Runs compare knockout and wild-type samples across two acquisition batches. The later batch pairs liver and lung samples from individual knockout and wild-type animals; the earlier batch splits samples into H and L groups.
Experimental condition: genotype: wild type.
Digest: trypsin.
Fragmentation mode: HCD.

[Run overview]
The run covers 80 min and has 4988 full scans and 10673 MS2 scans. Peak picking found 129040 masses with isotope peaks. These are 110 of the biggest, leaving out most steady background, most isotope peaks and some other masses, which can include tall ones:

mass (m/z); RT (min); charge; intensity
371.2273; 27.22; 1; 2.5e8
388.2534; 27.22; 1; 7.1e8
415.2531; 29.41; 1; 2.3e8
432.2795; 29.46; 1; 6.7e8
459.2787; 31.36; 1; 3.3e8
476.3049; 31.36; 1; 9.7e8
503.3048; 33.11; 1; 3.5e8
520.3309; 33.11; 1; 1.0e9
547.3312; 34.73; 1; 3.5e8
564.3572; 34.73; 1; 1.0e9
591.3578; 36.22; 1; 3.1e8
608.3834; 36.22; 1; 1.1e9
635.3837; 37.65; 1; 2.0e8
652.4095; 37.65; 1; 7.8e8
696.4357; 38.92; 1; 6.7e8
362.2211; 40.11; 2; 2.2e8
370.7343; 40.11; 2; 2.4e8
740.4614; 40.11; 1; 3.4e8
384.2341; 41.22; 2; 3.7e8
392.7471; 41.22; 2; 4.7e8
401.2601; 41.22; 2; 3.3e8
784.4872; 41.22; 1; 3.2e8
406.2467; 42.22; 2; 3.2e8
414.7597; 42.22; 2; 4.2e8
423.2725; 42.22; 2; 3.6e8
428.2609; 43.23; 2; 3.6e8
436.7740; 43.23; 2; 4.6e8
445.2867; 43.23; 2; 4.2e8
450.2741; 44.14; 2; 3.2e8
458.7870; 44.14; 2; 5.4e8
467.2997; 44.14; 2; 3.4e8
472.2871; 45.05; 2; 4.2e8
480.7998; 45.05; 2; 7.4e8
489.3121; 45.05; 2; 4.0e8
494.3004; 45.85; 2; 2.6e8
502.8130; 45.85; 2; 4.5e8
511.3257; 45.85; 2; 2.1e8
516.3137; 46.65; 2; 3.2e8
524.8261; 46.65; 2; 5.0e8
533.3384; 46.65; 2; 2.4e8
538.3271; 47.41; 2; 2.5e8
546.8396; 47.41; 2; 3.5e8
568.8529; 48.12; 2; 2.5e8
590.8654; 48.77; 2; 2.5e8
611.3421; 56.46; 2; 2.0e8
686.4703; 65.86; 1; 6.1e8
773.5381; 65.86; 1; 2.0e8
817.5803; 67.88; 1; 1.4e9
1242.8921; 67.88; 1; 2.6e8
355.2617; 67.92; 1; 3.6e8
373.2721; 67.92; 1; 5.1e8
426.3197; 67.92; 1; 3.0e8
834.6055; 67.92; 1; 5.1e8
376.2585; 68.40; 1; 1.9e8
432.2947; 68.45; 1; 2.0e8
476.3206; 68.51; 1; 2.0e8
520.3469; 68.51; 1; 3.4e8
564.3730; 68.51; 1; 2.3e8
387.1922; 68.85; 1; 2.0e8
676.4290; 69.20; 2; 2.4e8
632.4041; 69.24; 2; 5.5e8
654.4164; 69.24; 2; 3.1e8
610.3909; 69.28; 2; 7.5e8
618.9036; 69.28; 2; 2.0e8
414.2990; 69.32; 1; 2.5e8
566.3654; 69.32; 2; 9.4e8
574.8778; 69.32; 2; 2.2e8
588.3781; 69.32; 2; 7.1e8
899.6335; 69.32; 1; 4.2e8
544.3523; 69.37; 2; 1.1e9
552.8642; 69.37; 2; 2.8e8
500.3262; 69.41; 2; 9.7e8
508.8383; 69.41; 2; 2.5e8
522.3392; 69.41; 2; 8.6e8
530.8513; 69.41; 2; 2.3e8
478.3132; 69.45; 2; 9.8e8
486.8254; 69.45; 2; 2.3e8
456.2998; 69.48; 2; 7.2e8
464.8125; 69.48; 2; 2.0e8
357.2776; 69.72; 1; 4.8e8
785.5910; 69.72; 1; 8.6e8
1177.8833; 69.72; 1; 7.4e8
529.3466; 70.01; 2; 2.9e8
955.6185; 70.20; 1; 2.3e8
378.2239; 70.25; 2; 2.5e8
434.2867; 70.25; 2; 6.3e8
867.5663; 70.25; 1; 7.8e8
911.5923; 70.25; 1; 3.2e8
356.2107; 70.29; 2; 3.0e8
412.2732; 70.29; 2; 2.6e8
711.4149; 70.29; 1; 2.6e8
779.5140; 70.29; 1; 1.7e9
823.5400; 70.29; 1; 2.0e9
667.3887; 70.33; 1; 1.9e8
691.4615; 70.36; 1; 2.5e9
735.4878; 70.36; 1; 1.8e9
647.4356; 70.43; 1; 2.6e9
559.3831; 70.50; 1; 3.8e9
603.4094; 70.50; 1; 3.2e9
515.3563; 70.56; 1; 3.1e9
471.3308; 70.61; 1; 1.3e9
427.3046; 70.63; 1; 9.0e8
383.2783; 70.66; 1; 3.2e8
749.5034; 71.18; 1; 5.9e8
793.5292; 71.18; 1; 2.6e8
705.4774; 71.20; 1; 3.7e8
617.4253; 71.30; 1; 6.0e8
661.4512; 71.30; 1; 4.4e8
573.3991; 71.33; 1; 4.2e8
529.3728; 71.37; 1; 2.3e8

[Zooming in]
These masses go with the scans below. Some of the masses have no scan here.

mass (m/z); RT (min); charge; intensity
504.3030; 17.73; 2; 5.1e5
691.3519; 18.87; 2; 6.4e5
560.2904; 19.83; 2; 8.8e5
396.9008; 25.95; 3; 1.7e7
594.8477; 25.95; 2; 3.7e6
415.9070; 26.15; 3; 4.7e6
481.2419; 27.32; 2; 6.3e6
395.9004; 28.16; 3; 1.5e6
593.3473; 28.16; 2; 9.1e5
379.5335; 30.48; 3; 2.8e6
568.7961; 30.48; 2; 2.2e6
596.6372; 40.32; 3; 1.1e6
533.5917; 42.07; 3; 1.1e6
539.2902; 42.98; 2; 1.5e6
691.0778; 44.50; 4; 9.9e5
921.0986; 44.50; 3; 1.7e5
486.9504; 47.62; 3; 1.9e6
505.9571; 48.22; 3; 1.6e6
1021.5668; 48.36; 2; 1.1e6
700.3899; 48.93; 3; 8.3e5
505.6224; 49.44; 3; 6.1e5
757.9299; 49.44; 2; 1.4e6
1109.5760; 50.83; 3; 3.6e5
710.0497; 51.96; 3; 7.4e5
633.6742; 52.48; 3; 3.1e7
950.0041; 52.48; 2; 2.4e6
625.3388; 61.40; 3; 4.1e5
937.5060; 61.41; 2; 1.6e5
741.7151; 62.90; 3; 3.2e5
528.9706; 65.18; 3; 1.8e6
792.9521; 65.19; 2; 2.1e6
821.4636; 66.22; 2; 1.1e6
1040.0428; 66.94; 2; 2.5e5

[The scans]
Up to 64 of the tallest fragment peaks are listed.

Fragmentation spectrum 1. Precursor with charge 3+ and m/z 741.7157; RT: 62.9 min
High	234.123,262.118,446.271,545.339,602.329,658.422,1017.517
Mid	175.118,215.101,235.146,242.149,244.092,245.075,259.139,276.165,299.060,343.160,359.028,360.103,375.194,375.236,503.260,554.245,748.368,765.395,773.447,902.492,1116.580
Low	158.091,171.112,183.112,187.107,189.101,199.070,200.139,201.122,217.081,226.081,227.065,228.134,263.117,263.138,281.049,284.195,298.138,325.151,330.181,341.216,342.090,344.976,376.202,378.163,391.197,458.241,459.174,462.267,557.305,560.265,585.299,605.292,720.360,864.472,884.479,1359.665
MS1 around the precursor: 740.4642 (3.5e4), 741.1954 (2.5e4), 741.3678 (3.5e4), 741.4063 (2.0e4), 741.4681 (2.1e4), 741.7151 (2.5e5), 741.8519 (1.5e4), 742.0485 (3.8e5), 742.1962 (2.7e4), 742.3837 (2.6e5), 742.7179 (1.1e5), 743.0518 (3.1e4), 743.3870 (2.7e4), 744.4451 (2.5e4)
Top hit: [Carbamidomethyl]-GFIQVYVDQVDEDIVAVTR - 70%; else other - 30%
Ions assigned: 158.091 (y1-NH3), 171.112 (int VA), 175.118 (y1), 183.112 (int VT-H2O), 187.107 (int VD-CO), 200.139 (int QV-CO), 201.122 (int VT), 215.101 (int VD), 217.081 (int DE-CO), 227.065 (int DE-H2O), 228.134 (int QV), 234.123 (a2), 242.149 (int IQ), 244.092 (int DQ), 245.075 (int DE), 259.139 (y2-NH3), 262.118 (b2), 263.138 (int VY), 276.165 (y2), 284.195 (int IVA), 341.216 (int IQV), 342.090 (int DED-H2O), 343.160 (int VDQ), 360.103 (int DED), 375.236 (y3), 378.163 (int YVD), 391.197 (int QVY), 446.271 (y4), 459.174 (int VDED), 503.260 (b4), 545.339 (y5), 585.299 (b5-NH3), 602.329 (b5), 658.422 (y6), 748.368 (b6-NH3), 765.395 (b6), 773.447 (y7), 884.479 (y8-H2O), 902.492 (y8), 1017.517 (y9), 1116.580 (y10), 1359.665 (y12)

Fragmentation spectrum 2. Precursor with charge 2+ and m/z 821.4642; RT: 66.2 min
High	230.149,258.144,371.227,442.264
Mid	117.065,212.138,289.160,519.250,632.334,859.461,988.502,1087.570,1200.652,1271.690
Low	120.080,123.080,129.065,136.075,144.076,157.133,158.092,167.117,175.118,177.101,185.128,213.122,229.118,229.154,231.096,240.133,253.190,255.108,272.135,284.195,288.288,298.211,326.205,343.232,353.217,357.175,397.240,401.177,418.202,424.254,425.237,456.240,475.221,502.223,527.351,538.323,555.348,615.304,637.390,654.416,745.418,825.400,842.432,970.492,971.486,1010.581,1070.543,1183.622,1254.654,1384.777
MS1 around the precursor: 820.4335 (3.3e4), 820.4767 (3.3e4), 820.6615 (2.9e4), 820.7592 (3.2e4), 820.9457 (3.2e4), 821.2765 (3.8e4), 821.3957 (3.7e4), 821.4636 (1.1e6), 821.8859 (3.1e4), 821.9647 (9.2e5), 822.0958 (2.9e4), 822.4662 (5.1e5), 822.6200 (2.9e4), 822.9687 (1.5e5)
Top hit: [Carbamidomethyl]-SLLAIVENLLTENR - 65%; else other - 35%
Ions assigned: 117.065 (a1), 157.133 (int LA-CO), 158.092 (y1-NH3), 175.118 (y1), 185.128 (int LA), 229.118 (int VE), 230.149 (a2), 231.096 (int TE), 240.133 (b2-H2O), 258.144 (b2), 272.135 (y2-NH3), 284.195 (int AIV), 289.160 (y2), 298.211 (int LLA), 343.232 (a3), 353.217 (b3-H2O), 357.175 (int ENL), 371.227 (b3), 401.177 (y3-NH3), 418.202 (y3), 424.254 (b4-H2O), 442.264 (b4), 456.240 (int IVEN), 502.223 (y4-NH3), 519.250 (y4), 527.351 (a5), 555.348 (b5), 615.304 (y5-NH3), 632.334 (y5), 654.416 (b6), 745.418 (y6), 842.432 (y7-NH3), 859.461 (y7), 970.492 (y8-H2O), 988.502 (y8), 1010.581 (b9), 1070.543 (y9-NH3), 1087.570 (y9), 1183.622 (y10-NH3), 1200.652 (y10), 1254.654 (y11-NH3), 1271.690 (y11), 1384.777 (y12)

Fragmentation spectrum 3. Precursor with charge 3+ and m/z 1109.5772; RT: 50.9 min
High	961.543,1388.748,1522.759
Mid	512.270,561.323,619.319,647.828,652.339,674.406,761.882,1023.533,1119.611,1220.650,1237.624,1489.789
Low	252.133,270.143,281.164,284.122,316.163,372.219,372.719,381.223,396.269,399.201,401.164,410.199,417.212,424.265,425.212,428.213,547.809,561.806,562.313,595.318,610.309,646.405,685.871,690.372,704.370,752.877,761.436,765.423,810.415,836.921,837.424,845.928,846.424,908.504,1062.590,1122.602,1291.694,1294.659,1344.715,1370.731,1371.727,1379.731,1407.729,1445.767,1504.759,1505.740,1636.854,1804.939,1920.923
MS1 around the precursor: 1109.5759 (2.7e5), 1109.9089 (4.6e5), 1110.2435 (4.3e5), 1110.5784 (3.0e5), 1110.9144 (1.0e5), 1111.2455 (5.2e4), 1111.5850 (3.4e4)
Top hit: [Carbamidomethyl]-RPIHLSFDVDGLDPAFTPATGTPVLGGLSYR - 70%; else other - 30%
Ions assigned: 252.133 (int TPA-H2O), 270.143 (int TPA), 281.164 (b4++), 284.122 (int DPA), 316.163 (int PAF), 372.219 (b6-H2O++), 381.223 (b6++), 396.269 (a3), 401.164 (int DGLD), 417.212 (int PAFT), 424.265 (b3), 425.212 (y3), 428.213 (int PATGT), 512.270 (b8++), 561.323 (b4), 561.806 (b9++), 595.318 (y5), 610.309 (b10-H2O++), 619.319 (b10++), 647.828 (b11++), 652.339 (y6), 674.406 (b5), 685.871 (y14-H2O++), 704.370 (b12++), 752.877 (b13-H2O++), 761.436 (b6), 761.882 (b13++), 765.423 (y7), 810.415 (b14++), 836.921 (b15-H2O++), 837.424 (b15-H2O++ isotope), 845.928 (b15++), 846.424 (b15++ isotope), 908.504 (b7), 961.543 (y9), 1023.533 (b8), 1062.590 (y10), 1119.611 (y11), 1122.602 (b9), 1220.650 (y12), 1237.624 (b10), 1291.694 (y13), 1294.659 (b11), 1370.731 (y14-H2O), 1371.727 (y14-NH3), 1379.731 (a12), 1388.748 (y14), 1407.729 (b12), 1489.789 (y15), 1504.759 (b13-H2O), 1505.740 (b13-NH3), 1522.759 (b13), 1636.854 (y16), 1804.939 (y18)

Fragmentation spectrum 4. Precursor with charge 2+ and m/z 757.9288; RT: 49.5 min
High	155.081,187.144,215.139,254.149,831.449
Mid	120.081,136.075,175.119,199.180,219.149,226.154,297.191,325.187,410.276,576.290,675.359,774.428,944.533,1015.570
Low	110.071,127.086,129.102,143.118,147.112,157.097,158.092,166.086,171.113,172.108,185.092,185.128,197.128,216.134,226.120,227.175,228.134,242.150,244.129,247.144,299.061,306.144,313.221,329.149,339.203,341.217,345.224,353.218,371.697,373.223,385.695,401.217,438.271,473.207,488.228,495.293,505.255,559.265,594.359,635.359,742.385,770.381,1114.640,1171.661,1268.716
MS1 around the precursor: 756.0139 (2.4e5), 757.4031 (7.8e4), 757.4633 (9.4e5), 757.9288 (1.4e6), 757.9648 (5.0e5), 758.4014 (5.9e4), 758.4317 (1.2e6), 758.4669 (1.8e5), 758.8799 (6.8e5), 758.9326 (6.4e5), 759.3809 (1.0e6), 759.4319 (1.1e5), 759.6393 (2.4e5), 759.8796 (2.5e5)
Top hit: VFPGVALGVVAC[Carbamidomethyl]GLR - 99%
Ions assigned: 120.081 (Imm-F), 158.092 (y1-NH3), 175.119 (y1), 219.149 (a2), 228.134 (int GVA), 242.150 (int ALG), 247.144 (b2), 254.149 (int PGV), 325.187 (int PGVA), 341.217 (int GVAL), 345.224 (y3), 373.223 (a4), 401.217 (b4), 438.271 (int PGVAL), 488.228 (y4-NH3), 495.293 (int PGVALG), 505.255 (y4), 559.265 (y5-NH3), 576.290 (y5), 675.359 (y6), 774.428 (y7), 831.449 (y8), 944.533 (y9), 1015.570 (y10), 1114.640 (y11), 1171.661 (y12), 1268.716 (y13)

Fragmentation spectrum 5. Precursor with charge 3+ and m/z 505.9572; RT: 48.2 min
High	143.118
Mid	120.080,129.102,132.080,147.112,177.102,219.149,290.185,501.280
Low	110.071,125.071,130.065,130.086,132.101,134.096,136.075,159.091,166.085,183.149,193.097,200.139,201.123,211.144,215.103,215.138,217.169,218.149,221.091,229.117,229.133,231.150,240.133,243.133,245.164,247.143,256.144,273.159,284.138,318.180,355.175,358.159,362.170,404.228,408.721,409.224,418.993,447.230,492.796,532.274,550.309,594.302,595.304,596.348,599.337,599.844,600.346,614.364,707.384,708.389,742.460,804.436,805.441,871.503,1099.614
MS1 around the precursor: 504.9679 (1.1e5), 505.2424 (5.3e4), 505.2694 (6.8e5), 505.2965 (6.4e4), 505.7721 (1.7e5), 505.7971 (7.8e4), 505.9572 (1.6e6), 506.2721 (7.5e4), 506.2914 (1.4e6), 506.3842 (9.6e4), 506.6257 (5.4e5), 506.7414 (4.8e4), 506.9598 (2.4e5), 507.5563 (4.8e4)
Top hit: [Carbamidomethyl]-IFVDIEKLPWAK - 70%; else other - 30%
Ions assigned: 120.080 (Imm-F), 129.102 (y1-H2O), 130.086 (y1-NH3), 143.118 (a1), 147.112 (y1), 159.091 (Imm-W), 183.149 (int LP-CO), 200.139 (y2-H2O), 201.123 (y2-NH3), 211.144 (int LP), 215.103 (int VD), 215.138 (int IE-CO), 218.149 (y2), 219.149 (int FV-CO), 229.117 (int DI), 243.133 (int IE), 247.143 (int FV), 256.144 (int PW-CO), 284.138 (int PW), 290.185 (a2), 318.180 (b2), 355.175 (int PWA), 358.159 (int DIE), 362.170 (int FVD), 404.228 (y3), 492.796 (y8++), 501.280 (y4), 532.274 (b4), 550.309 (y9++), 599.844 (y10++), 600.346 (y10++ isotope), 614.364 (y5), 742.460 (y6), 871.503 (y7), 1099.614 (y9)

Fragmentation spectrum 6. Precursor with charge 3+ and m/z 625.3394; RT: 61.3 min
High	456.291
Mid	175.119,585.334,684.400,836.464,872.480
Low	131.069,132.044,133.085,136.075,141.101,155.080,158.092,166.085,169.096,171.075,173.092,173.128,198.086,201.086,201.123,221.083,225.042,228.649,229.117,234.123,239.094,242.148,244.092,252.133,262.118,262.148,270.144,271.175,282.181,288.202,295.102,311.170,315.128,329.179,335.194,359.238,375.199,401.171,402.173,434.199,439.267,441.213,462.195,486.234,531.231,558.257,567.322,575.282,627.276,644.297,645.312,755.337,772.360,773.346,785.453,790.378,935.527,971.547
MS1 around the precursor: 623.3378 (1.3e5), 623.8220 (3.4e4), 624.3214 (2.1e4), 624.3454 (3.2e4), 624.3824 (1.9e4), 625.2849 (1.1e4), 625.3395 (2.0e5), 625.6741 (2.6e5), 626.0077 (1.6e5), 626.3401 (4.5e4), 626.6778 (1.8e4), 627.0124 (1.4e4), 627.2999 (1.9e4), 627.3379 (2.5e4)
Top hit: AENFIQSIVSTVEPALR - 99%
Ions assigned: 141.101 (int PA-CO), 158.092 (y1-NH3), 169.096 (int PA), 173.092 (a2), 173.128 (int SI-CO), 175.119 (y1), 201.086 (b2), 201.123 (int SI), 228.649 (y4++), 229.117 (int VE), 234.123 (int NF-CO), 242.148 (int IQ), 244.092 (int EN), 262.118 (int NF), 271.175 (y2-NH3), 282.181 (int PAL), 288.202 (y2), 311.170 (int IQS-H2O), 315.128 (b3), 329.179 (int IQS), 359.238 (y3), 375.199 (int NFI), 434.199 (a4), 439.267 (y4-NH3), 456.291 (y4), 462.195 (b4), 558.257 (b5-NH3), 567.322 (y5-H2O), 575.282 (b5), 585.334 (y5), 684.400 (y6), 772.360 (b7-H2O), 773.346 (b7-NH3), 785.453 (y7), 790.378 (b7), 872.480 (y8), 971.547 (y9)

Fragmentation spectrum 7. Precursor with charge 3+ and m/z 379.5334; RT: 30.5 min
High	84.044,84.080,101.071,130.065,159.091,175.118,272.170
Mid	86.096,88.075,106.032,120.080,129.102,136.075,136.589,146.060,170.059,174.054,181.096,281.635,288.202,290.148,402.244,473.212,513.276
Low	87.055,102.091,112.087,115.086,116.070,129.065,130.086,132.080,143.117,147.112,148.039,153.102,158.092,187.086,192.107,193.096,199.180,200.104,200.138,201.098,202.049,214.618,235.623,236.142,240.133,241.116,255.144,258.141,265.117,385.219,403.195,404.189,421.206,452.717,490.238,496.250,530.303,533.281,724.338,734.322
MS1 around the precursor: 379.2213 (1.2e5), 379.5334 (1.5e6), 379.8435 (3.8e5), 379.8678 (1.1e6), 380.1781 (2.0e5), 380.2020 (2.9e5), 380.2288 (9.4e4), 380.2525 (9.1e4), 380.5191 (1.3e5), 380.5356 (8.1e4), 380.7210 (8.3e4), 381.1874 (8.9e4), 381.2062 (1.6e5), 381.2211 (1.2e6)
Top hit: KEYWQNLR - 99%
Ions assigned: 84.044 (Imm-E-H2O), 84.080 (Imm-K-NH3), 86.096 (Imm-L/I), 87.055 (Imm-N), 101.071 (Imm-Q), 112.087 (Imm-R-NH3), 136.075 (Imm-Y), 158.092 (y1-NH3), 159.091 (Imm-W), 175.118 (y1), 240.133 (b2-H2O), 241.116 (b2-NH3), 258.141 (b2), 288.202 (y2), 385.219 (y3-NH3), 402.244 (y3), 403.195 (b3-H2O), 421.206 (b3), 513.276 (y4-NH3), 530.303 (y4)

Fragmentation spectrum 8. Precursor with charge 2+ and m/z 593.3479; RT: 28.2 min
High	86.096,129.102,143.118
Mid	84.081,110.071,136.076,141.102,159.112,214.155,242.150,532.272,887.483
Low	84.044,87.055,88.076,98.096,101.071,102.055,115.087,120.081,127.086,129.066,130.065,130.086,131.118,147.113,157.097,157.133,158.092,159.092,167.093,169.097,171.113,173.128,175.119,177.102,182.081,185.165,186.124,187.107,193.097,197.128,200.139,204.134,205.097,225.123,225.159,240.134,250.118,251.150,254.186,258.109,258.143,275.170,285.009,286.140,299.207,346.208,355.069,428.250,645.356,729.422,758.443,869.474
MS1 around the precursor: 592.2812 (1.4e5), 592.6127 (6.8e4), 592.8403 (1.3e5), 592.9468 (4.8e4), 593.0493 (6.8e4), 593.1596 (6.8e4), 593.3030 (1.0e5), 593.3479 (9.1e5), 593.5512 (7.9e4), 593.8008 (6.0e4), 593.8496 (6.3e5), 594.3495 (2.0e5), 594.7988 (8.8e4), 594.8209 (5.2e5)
Top hit: [Carbamidomethyl]-LKELIGEAAGK - 90%
Ions assigned: 84.044 (Imm-E-H2O), 84.081 (Imm-K-NH3), 86.096 (Imm-L/I), 102.055 (Imm-E), 129.102 (y1-H2O), 130.086 (y1-NH3), 143.118 (a1), 147.113 (y1), 171.113 (b1), 186.124 (y2-H2O), 187.107 (y2-NH3), 204.134 (y2), 258.109 (int GEA), 258.143 (y3-NH3), 275.170 (y3), 299.207 (b2), 346.208 (y4), 428.250 (b3), 532.272 (y6), 645.356 (y7), 758.443 (y8), 869.474 (y9-H2O), 887.483 (y9)

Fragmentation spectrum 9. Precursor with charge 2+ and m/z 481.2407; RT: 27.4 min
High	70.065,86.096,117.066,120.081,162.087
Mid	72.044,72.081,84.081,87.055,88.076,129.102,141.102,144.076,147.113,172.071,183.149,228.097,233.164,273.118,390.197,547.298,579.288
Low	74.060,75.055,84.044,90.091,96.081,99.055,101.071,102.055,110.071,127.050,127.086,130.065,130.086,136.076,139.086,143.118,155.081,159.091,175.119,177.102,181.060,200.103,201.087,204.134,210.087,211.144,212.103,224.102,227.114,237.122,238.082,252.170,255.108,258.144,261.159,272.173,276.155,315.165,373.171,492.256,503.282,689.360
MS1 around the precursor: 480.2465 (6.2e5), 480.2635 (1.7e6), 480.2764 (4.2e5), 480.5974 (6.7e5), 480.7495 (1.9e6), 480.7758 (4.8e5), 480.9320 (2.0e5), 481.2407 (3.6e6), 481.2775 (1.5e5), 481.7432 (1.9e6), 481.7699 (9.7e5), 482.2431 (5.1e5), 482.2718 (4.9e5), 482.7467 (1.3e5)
Top hit: [Carbamidomethyl]-SQWLNEK - 75%; else other - 25%
Ions assigned: 84.044 (Imm-E-H2O), 84.081 (Imm-K-NH3), 86.096 (Imm-L/I), 87.055 (Imm-N), 101.071 (Imm-Q), 102.055 (Imm-E), 117.066 (a1), 129.102 (y1-H2O), 130.086 (y1-NH3), 147.113 (y1), 159.091 (Imm-W), 255.108 (b2-H2O), 258.144 (y2-H2O), 273.118 (b2), 276.155 (y2), 373.171 (y3-NH3), 390.197 (y3), 503.282 (y4), 689.360 (y5)

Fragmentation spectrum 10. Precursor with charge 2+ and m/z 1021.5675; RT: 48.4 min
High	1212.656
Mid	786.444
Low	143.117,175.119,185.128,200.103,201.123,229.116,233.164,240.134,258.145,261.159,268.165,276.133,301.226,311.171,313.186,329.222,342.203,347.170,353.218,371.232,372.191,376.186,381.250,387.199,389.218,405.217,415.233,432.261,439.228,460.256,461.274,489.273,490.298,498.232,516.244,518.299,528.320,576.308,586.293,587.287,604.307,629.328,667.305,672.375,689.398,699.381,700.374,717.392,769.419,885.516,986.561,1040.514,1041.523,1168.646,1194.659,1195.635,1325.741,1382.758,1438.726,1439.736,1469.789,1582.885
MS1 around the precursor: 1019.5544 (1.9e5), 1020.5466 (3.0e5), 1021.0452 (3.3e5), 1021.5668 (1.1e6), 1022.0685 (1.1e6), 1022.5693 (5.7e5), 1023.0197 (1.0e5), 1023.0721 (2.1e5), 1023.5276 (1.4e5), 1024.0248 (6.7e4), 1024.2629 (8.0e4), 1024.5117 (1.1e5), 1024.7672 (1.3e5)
Top hit: IAQFLSGIPETVPLSTVNR - 99%
Ions assigned: 175.119 (y1), 185.128 (b2), 200.103 (int AQ), 201.123 (int LS), 233.164 (int FL-CO), 240.134 (int LSG-H2O), 258.145 (int LSG), 261.159 (int FL), 268.165 (int GIP), 276.133 (int QF), 313.186 (b3), 347.170 (int AQF), 389.218 (int QFL), 432.261 (a4), 460.256 (b4), 489.273 (y4), 576.308 (y5), 689.398 (y6), 699.381 (b7-H2O), 700.374 (b7-NH3), 717.392 (b7), 769.419 (y7-NH3), 786.444 (y7), 885.516 (y8), 986.561 (y9), 1194.659 (y11-H2O), 1195.635 (y11-NH3), 1212.656 (y11), 1325.741 (y12), 1382.758 (y13), 1469.789 (y14), 1582.885 (y15)

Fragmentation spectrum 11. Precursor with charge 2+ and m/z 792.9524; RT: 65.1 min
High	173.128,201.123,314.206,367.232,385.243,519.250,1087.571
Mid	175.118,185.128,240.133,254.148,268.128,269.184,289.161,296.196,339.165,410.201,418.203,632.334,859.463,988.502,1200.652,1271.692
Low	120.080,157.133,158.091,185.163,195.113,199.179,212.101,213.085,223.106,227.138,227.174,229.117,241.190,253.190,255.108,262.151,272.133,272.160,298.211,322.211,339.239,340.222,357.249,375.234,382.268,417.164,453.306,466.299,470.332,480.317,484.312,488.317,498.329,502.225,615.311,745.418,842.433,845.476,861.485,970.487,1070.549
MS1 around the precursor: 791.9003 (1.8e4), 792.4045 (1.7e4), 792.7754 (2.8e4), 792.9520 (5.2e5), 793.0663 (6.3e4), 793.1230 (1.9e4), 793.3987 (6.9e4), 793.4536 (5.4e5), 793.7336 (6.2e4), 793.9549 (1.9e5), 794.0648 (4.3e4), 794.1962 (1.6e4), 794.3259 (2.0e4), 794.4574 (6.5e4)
Top hit: SLLAIVENLLTENR - 99%
Ions assigned: 157.133 (int LA-CO), 158.091 (y1-NH3), 173.128 (a2), 175.118 (y1), 185.128 (int LA), 199.179 (int LL-CO), 201.123 (b2), 227.174 (int LL), 229.117 (int VE), 272.133 (y2-NH3), 289.161 (y2), 296.196 (b3-H2O), 298.211 (int LLA), 314.206 (b3), 357.249 (a4), 367.232 (b4-H2O), 385.243 (b4), 418.203 (y3), 470.332 (a5), 480.317 (b5-H2O), 498.329 (b5), 502.225 (y4-NH3), 519.250 (y4), 615.311 (y5-NH3), 632.334 (y5), 745.418 (y6), 842.433 (y7-NH3), 859.463 (y7), 970.487 (y8-H2O), 988.502 (y8), 1070.549 (y9-NH3), 1087.571 (y9), 1200.652 (y10), 1271.692 (y11)

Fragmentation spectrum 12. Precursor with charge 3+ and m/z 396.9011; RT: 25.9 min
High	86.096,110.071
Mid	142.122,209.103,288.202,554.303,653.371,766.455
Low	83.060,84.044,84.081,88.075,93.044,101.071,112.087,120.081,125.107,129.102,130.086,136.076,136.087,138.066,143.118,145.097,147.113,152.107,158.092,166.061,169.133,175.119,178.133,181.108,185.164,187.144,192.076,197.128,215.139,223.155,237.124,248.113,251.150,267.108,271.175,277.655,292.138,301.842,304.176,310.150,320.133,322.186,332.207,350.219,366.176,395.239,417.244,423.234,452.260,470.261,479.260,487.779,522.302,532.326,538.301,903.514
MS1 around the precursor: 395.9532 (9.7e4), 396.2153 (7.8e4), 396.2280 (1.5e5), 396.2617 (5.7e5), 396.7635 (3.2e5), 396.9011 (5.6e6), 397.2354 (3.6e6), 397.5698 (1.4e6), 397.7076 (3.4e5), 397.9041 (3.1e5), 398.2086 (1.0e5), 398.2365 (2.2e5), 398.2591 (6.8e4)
Top hit: ITAHLVHELR - 99%
Ions assigned: 84.044 (Imm-E-H2O), 86.096 (Imm-L/I), 110.071 (Imm-H), 112.087 (Imm-R-NH3), 158.092 (y1-NH3), 175.119 (y1), 181.108 (int AH-CO), 187.144 (a2), 197.128 (b2-H2O), 209.103 (int AH), 215.139 (b2), 223.155 (int HL-CO), 251.150 (int HL), 267.108 (int HE), 271.175 (y2-NH3), 277.655 (y4++), 288.202 (y2), 292.138 (int TAH-H2O), 301.842 (y7+++), 310.150 (int TAH), 322.186 (int AHL), 350.219 (int HLV), 366.176 (int VHE), 395.239 (a4), 417.244 (y3), 423.234 (b4), 452.260 (y7++), 479.260 (int LVHE), 487.779 (y8++), 538.301 (y9++), 554.303 (y4), 653.371 (y5), 766.455 (y6), 903.514 (y7)

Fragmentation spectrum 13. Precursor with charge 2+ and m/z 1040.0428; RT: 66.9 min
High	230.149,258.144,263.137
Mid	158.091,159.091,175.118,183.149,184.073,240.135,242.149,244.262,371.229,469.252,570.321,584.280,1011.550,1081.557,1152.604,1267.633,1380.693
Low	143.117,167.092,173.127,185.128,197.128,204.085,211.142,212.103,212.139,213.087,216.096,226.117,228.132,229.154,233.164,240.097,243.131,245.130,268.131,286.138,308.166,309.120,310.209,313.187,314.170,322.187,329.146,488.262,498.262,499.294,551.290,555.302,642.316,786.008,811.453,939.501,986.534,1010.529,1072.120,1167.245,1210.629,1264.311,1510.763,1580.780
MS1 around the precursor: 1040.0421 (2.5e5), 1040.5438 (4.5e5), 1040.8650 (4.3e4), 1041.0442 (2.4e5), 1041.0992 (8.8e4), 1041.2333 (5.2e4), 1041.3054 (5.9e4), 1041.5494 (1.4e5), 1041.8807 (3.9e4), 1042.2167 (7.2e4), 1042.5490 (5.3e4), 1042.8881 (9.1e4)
Top hit: [Carbamidomethyl]-TVIQAEIDAAAELIDFFR - 70%; else other - 30%
Ions assigned: 158.091 (y1-NH3), 175.118 (y1), 230.149 (a2), 240.135 (b2-H2O), 242.149 (int IQ), 243.131 (int EI), 258.144 (b2), 313.187 (int IQA), 314.170 (int AEI), 322.187 (y2), 329.146 (int QAE), 371.229 (b3), 469.252 (y3), 499.294 (b4), 570.321 (b5), 584.280 (y4), 939.501 (y7), 1010.529 (y8), 1081.557 (y9), 1152.604 (y10), 1267.633 (y11), 1380.693 (y12), 1580.780 (y14)

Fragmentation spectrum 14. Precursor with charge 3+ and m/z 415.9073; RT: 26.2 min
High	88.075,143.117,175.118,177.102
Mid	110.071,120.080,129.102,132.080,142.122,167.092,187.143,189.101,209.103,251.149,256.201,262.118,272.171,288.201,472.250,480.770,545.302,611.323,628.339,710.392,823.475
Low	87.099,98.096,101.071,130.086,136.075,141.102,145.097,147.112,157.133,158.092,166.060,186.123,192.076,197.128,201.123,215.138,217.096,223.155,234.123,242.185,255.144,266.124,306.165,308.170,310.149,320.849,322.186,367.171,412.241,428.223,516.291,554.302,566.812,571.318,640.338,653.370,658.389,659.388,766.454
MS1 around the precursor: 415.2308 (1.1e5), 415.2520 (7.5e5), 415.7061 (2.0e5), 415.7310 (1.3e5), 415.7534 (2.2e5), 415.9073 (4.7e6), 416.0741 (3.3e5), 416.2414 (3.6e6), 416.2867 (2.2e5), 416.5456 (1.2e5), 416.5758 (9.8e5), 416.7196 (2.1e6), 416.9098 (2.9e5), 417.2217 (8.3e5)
Compared with scan 12, the neutral mass is about 57.02 Da heavier. Shared peaks include that scan's b2, y1 and y2. Shifted by that mass, divided by the ion's charge: that scan's y4 to 611.323, y4++ to 306.165, y5 to 710.392, y6 to 823.475, y7++ to 480.770.
Top hit: ITAHLVH[Carbamidomethyl]ELR - 65%; else ITAHLVHE[Carbamidomethyl]LR - 10%; else other - 25%
The doubt is over which residue is modified.
Ions assigned for the first candidate: 110.071 (Imm-H), 158.092 (y1-NH3), 175.118 (y1), 187.143 (a2), 197.128 (b2-H2O), 215.138 (b2), 288.201 (y2), 306.165 (y4++), 310.149 (int TAH), 320.849 (y7+++), 322.186 (int AHL), 412.241 (y6++), 480.770 (y7++), 516.291 (y8++), 566.812 (y9++), 611.323 (y4), 710.392 (y5), 823.475 (y6)

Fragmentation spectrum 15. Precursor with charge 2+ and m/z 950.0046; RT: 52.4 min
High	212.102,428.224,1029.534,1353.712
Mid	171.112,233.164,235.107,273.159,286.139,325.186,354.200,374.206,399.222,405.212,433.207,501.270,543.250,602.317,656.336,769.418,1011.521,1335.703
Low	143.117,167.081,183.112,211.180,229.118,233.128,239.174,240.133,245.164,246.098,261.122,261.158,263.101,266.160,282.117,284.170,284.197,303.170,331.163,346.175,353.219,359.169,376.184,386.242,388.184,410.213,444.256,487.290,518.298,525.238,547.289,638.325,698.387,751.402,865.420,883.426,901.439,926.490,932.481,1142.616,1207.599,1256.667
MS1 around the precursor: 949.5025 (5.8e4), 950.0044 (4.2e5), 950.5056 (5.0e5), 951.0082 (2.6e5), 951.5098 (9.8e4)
Top hit: LGLDFPNLPYLIDGSHK - 99%
Ions assigned: 143.117 (a2), 171.112 (b2), 212.102 (int PN), 229.118 (int LD), 233.128 (int PY-CO), 235.107 (int DF-CO), 261.122 (int PY), 263.101 (int DF), 266.160 (y2-H2O), 282.117 (int GSH), 284.170 (y2), 284.197 (b3), 286.139 (int GLD), 325.186 (int PNL), 359.169 (int FPN), 374.206 (int LPY), 376.184 (int LDF), 399.222 (b4), 410.213 (y4-H2O), 428.224 (y4), 433.207 (int GLDF), 487.290 (int LPYL), 525.238 (y5-H2O), 543.250 (y5), 602.317 (int PYLID), 638.325 (y6-H2O), 656.336 (y6), 698.387 (int PNLPYL), 751.402 (y7-H2O), 769.418 (y7), 932.481 (y8), 1011.521 (y9-H2O), 1029.534 (y9), 1142.616 (y10), 1256.667 (y11), 1335.703 (y12-H2O), 1353.712 (y12)

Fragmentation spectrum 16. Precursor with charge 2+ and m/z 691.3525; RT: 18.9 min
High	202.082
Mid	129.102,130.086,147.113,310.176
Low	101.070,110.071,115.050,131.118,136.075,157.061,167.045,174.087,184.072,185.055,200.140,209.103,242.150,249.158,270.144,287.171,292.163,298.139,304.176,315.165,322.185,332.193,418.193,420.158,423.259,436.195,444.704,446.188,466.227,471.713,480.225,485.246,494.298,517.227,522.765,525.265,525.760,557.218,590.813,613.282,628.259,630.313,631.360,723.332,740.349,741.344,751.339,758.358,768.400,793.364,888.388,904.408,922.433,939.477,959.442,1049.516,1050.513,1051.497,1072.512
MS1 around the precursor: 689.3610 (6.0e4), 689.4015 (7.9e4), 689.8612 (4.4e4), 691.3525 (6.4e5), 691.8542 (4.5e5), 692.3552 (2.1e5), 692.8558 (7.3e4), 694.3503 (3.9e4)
Top hit: SNIQGNHHALYK - 99%
Ions assigned: 101.070 (Imm-Q), 110.071 (Imm-H), 129.102 (y1-H2O), 130.086 (y1-NH3), 136.075 (Imm-Y), 147.113 (y1), 174.087 (a2), 184.072 (b2-H2O), 185.055 (b2-NH3), 202.082 (b2), 209.103 (int HA), 242.150 (int IQ), 287.171 (a3), 292.163 (y2-H2O), 298.139 (b3-NH3), 310.176 (y2), 315.165 (b3), 322.185 (int HAL), 423.259 (y3), 436.195 (b8-NH3++), 444.704 (b8++), 446.188 (int GNHH), 471.713 (b9-NH3++), 480.225 (b9++), 485.246 (int HALY), 494.298 (y4), 525.760 (y9-NH3++), 590.813 (y10++), 631.360 (y5), 751.339 (b7), 939.477 (y8), 959.442 (b9), 1050.513 (y9-NH3)

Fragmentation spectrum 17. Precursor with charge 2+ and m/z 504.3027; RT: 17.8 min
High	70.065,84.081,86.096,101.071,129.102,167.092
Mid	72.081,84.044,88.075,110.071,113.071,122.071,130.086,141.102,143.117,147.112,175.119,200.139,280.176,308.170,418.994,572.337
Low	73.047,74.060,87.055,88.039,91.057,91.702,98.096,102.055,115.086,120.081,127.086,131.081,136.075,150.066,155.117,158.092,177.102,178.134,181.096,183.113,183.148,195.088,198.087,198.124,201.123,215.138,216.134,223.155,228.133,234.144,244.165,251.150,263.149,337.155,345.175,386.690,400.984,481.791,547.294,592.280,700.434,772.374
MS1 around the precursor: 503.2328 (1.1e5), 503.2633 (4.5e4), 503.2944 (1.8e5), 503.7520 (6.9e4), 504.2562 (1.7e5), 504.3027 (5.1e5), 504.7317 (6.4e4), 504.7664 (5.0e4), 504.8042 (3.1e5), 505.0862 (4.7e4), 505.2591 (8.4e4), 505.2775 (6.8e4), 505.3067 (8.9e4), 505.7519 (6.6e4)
Top hit: [Carbamidomethyl]-HLKPLQSK - 60%; else H[Carbamidomethyl]LKPLQSK - 30%
The doubt is over which residue is modified.
Ions assigned for the first candidate: 70.065 (Imm-P), 84.044 (Imm-Q-NH3), 84.081 (Imm-K-NH3), 86.096 (Imm-L/I), 101.071 (Imm-Q), 110.071 (Imm-H), 129.102 (y1-H2O), 130.086 (y1-NH3), 147.112 (y1), 167.092 (a1), 195.088 (b1), 216.134 (y2-H2O), 234.144 (y2), 280.176 (a2), 308.170 (b2), 345.175 (y3-NH3), 572.337 (y5), 700.434 (y6)

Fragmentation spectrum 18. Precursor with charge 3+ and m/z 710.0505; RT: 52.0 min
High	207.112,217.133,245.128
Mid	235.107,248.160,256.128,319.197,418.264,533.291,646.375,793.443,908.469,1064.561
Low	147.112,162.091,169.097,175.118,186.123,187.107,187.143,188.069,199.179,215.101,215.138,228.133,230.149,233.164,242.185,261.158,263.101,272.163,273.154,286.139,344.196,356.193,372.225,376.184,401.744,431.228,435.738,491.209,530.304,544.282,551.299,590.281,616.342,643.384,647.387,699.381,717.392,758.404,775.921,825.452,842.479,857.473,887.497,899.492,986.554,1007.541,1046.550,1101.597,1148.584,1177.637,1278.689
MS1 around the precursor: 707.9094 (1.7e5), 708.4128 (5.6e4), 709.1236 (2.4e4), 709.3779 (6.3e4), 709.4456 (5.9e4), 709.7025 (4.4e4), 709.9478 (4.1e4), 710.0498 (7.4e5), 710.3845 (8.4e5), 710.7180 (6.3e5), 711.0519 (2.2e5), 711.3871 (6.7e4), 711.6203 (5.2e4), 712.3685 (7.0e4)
Top hit: SFPFVSK[Carbamidomethyl]TLGVDFIDVATK - 70%; else other - 30%
Ions assigned: 147.112 (y1), 169.097 (int VS-H2O), 187.107 (int VS), 187.143 (int TL-CO), 207.112 (a2), 215.101 (int VD), 215.138 (int TL), 217.133 (int FP-CO), 230.149 (y2-H2O), 233.164 (int FI-CO), 235.107 (b2), 245.128 (int FP), 248.160 (y2), 261.158 (int FI), 263.101 (int DF), 273.154 (int SK[Carbamidomethyl]), 286.139 (int DVA), 319.197 (y3), 344.196 (int PFV), 372.225 (int VSK[Carbamidomethyl]), 376.184 (int DFI), 418.264 (y4), 431.228 (int PFVS), 491.209 (int DFID), 533.291 (y5), 616.342 (int PFVSK[Carbamidomethyl]), 646.375 (y6), 717.392 (int PFVSK[Carbamidomethyl]T), 775.921 (y14++), 793.443 (y7), 825.452 (y15++), 908.469 (y8), 1007.541 (y9), 1064.561 (precursor++), 1177.637 (y11), 1278.689 (y12)

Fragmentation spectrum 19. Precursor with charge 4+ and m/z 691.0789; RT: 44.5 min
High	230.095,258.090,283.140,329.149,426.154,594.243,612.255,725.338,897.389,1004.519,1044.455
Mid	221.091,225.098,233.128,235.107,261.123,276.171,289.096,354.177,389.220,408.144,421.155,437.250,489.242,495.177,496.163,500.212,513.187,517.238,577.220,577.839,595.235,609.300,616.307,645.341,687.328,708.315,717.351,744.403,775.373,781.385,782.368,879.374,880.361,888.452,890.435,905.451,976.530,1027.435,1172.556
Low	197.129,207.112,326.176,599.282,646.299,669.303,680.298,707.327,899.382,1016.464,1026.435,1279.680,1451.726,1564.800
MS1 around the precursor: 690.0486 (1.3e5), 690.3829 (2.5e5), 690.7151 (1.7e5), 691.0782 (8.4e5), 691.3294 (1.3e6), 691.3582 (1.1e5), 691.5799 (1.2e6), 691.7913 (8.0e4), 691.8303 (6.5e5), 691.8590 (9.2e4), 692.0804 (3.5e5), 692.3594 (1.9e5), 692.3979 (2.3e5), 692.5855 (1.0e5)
Top hit: C[Carbamidomethyl]QHSVLGDFKPYKPGQAYVPC[Carbamidomethyl]YF - 90%
Ions assigned: 197.129 (int VP), 207.112 (int AY-CO), 225.098 (int HS), 230.095 (int PC[Carbamidomethyl]-CO), 233.128 (int PY-CO), 235.107 (int AY), 258.090 (int PC[Carbamidomethyl]), 261.123 (int PY), 276.171 (int FK), 283.140 (int PGQ), 289.096 (b2), 329.149 (y2), 354.177 (int PGQA), 389.220 (int KPY), 408.144 (b3-H2O), 421.155 (int PC[Carbamidomethyl]Y), 426.154 (b3), 437.250 (int HSVL), 495.177 (b4-H2O), 496.163 (b4-NH3), 513.187 (b4), 517.238 (int PGQAY), 594.243 (b5-H2O), 612.255 (b5), 616.307 (int PGQAYV), 707.327 (b6-H2O), 708.315 (b6-NH3), 717.351 (y18+++), 725.338 (b6), 782.368 (b7), 879.374 (b8-H2O), 880.361 (b8-NH3), 897.389 (b8), 1016.464 (a9), 1027.435 (b9-NH3), 1044.455 (b9), 1172.556 (b10)

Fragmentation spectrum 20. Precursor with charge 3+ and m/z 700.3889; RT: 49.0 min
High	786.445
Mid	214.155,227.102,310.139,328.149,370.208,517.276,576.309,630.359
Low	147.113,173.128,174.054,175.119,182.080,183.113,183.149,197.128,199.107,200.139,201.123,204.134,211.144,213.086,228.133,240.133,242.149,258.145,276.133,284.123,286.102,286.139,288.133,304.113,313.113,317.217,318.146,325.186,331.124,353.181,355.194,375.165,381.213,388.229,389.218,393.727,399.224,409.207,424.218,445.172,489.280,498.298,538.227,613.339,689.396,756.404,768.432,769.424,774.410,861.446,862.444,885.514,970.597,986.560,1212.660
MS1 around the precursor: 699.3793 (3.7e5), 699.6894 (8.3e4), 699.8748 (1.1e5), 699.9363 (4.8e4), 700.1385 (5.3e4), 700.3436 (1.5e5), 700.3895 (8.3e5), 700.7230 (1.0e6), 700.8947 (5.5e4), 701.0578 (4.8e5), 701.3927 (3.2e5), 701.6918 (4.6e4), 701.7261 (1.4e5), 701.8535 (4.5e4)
Compared with scan 10, the neutral mass is about 57.02 Da heavier. Recurring here: scan 10's y1, y4, y5, y6, y7, y8, y9 and y11. Moved by the same mass: that scan's b2 to 242.149, b3 to 370.208, b4 to 517.276, b7 to 774.410.
Top hit: [Carbamidomethyl]-IAQFLSGIPETVPLSTVNR - 75%; else other - 25%
Ions assigned: 173.128 (int LS-CO), 175.119 (y1), 183.113 (int LS-H2O), 183.149 (int IP-CO), 197.128 (int VP), 199.107 (int PE-CO), 201.123 (int LS), 211.144 (int IP), 214.155 (a2), 227.102 (int PE), 240.133 (int LSG-H2O), 242.149 (b2), 258.145 (int LSG), 276.133 (int QF), 310.139 (int PET-H2O), 328.149 (int PET), 353.181 (b3-NH3), 370.208 (b3), 388.229 (y3), 389.218 (int QFL), 393.727 (y7++), 399.224 (int PLST), 489.280 (y4), 517.276 (b4), 576.309 (y5), 613.339 (b5-NH3), 630.359 (b5), 689.396 (y6), 756.404 (b7-H2O), 768.432 (y7-H2O), 769.424 (y7-NH3), 774.410 (b7), 786.445 (y7), 885.514 (y8), 986.560 (y9), 1212.660 (y11)

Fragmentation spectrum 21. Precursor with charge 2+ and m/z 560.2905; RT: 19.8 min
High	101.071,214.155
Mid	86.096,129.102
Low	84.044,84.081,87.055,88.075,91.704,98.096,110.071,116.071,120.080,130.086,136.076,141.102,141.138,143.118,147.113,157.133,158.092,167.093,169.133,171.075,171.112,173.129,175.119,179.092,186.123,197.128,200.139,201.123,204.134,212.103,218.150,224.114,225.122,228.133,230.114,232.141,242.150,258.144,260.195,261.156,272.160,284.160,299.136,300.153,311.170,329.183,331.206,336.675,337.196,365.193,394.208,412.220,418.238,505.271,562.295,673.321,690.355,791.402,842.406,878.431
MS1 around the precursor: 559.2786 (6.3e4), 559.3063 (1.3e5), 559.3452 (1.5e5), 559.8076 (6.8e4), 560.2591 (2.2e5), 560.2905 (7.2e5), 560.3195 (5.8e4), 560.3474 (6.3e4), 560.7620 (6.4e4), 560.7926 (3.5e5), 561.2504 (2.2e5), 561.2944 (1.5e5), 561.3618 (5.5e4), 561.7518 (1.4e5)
Top hit: [Carbamidomethyl]-ALSTQGSSVGR - 70%; else other - 30%
Ions assigned: 84.044 (Imm-Q-NH3), 86.096 (Imm-L/I), 101.071 (a1), 158.092 (y1-NH3), 173.129 (int LS-CO), 175.119 (y1), 201.123 (int LS), 212.103 (int TQ-H2O), 214.155 (a2), 230.114 (int TQ), 232.141 (y2), 242.150 (b2), 311.170 (b3-H2O), 329.183 (b3), 331.206 (y3), 336.675 (y7-H2O++), 412.220 (b4-H2O), 418.238 (y4), 505.271 (y5), 562.295 (y6), 673.321 (y7-NH3), 690.355 (y7), 791.402 (y8), 878.431 (y9)

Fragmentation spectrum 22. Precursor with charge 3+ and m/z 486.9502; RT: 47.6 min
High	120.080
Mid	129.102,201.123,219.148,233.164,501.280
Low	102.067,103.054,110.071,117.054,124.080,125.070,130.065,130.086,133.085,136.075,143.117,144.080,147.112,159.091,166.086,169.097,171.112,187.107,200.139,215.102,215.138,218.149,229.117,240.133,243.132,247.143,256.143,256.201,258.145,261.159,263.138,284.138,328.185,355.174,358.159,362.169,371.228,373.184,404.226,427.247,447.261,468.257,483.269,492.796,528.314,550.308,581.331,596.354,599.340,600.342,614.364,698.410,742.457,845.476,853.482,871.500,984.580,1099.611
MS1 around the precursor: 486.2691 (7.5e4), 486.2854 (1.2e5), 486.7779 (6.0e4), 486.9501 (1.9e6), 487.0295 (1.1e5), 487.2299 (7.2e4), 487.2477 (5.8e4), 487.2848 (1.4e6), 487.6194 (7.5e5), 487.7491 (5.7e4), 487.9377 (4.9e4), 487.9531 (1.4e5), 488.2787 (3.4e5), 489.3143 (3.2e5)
Top hit: IFVDIEKLPWAK - 99%
Ions assigned: 120.080 (Imm-F), 129.102 (y1-H2O), 130.086 (y1-NH3), 147.112 (y1), 159.091 (Imm-W), 187.107 (int VD-CO), 200.139 (y2-H2O), 201.123 (y2-NH3), 215.102 (int VD), 215.138 (int IE-CO), 218.149 (y2), 219.148 (int FV-CO), 229.117 (int DI), 233.164 (a2), 240.133 (int EK-H2O), 243.132 (int IE), 247.143 (int FV), 256.143 (int PW-CO), 258.145 (int EK), 261.159 (b2), 284.138 (int PW), 328.185 (int VDI), 355.174 (int PWA), 358.159 (int DIE), 362.169 (int FVD), 371.228 (int IEK), 404.226 (y3), 427.247 (y7-H2O++), 468.257 (int LPWA), 483.269 (y4-H2O), 492.796 (y8++), 501.280 (y4), 528.314 (b9++), 550.308 (y9++), 614.364 (y5), 742.457 (y6), 845.476 (b7), 853.482 (y7-H2O), 871.500 (y7), 984.580 (y8), 1099.611 (y9)

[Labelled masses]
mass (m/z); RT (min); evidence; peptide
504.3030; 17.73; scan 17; [Carbamidomethyl]-HLKPLQSK (site uncertain)
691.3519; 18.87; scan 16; SNIQGNHHALYK
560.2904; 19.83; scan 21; [Carbamidomethyl]-ALSTQGSSVGR (uncertain)
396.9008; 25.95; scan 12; ITAHLVHELR
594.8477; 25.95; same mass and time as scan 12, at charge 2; ITAHLVHELR
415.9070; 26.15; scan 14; ITAHLVH[Carbamidomethyl]ELR (uncertain)
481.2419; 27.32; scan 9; [Carbamidomethyl]-SQWLNEK (uncertain)
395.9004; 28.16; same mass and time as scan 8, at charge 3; [Carbamidomethyl]-LKELIGEAAGK
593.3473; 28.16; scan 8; [Carbamidomethyl]-LKELIGEAAGK
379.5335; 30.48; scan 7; KEYWQNLR
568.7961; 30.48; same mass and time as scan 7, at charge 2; KEYWQNLR
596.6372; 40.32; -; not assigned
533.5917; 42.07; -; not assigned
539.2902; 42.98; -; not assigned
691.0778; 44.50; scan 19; C[Carbamidomethyl]QHSVLGDFKPYKPGQAYVPC[Carbamidomethyl]YF
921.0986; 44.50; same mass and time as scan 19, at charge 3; C[Carbamidomethyl]QHSVLGDFKPYKPGQAYVPC[Carbamidomethyl]YF
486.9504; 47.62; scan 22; IFVDIEKLPWAK
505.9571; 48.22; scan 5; [Carbamidomethyl]-IFVDIEKLPWAK (uncertain)
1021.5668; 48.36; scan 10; IAQFLSGIPETVPLSTVNR
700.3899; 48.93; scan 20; [Carbamidomethyl]-IAQFLSGIPETVPLSTVNR (uncertain)
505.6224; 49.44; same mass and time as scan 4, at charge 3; VFPGVALGVVAC[Carbamidomethyl]GLR
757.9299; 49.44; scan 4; VFPGVALGVVAC[Carbamidomethyl]GLR
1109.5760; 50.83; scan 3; [Carbamidomethyl]-RPIHLSFDVDGLDPAFTPATGTPVLGGLSYR (uncertain)
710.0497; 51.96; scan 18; SFPFVSK[Carbamidomethyl]TLGVDFIDVATK (uncertain)
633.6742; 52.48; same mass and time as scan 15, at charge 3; LGLDFPNLPYLIDGSHK
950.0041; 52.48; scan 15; LGLDFPNLPYLIDGSHK
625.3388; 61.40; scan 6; AENFIQSIVSTVEPALR
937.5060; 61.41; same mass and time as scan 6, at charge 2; AENFIQSIVSTVEPALR
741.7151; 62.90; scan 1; [Carbamidomethyl]-GFIQVYVDQVDEDIVAVTR (uncertain)
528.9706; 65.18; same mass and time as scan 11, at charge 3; SLLAIVENLLTENR
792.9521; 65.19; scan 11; SLLAIVENLLTENR
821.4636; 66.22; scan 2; [Carbamidomethyl]-SLLAIVENLLTENR (uncertain)
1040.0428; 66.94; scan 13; [Carbamidomethyl]-TVIQAEIDAAAELIDFFR (uncertain)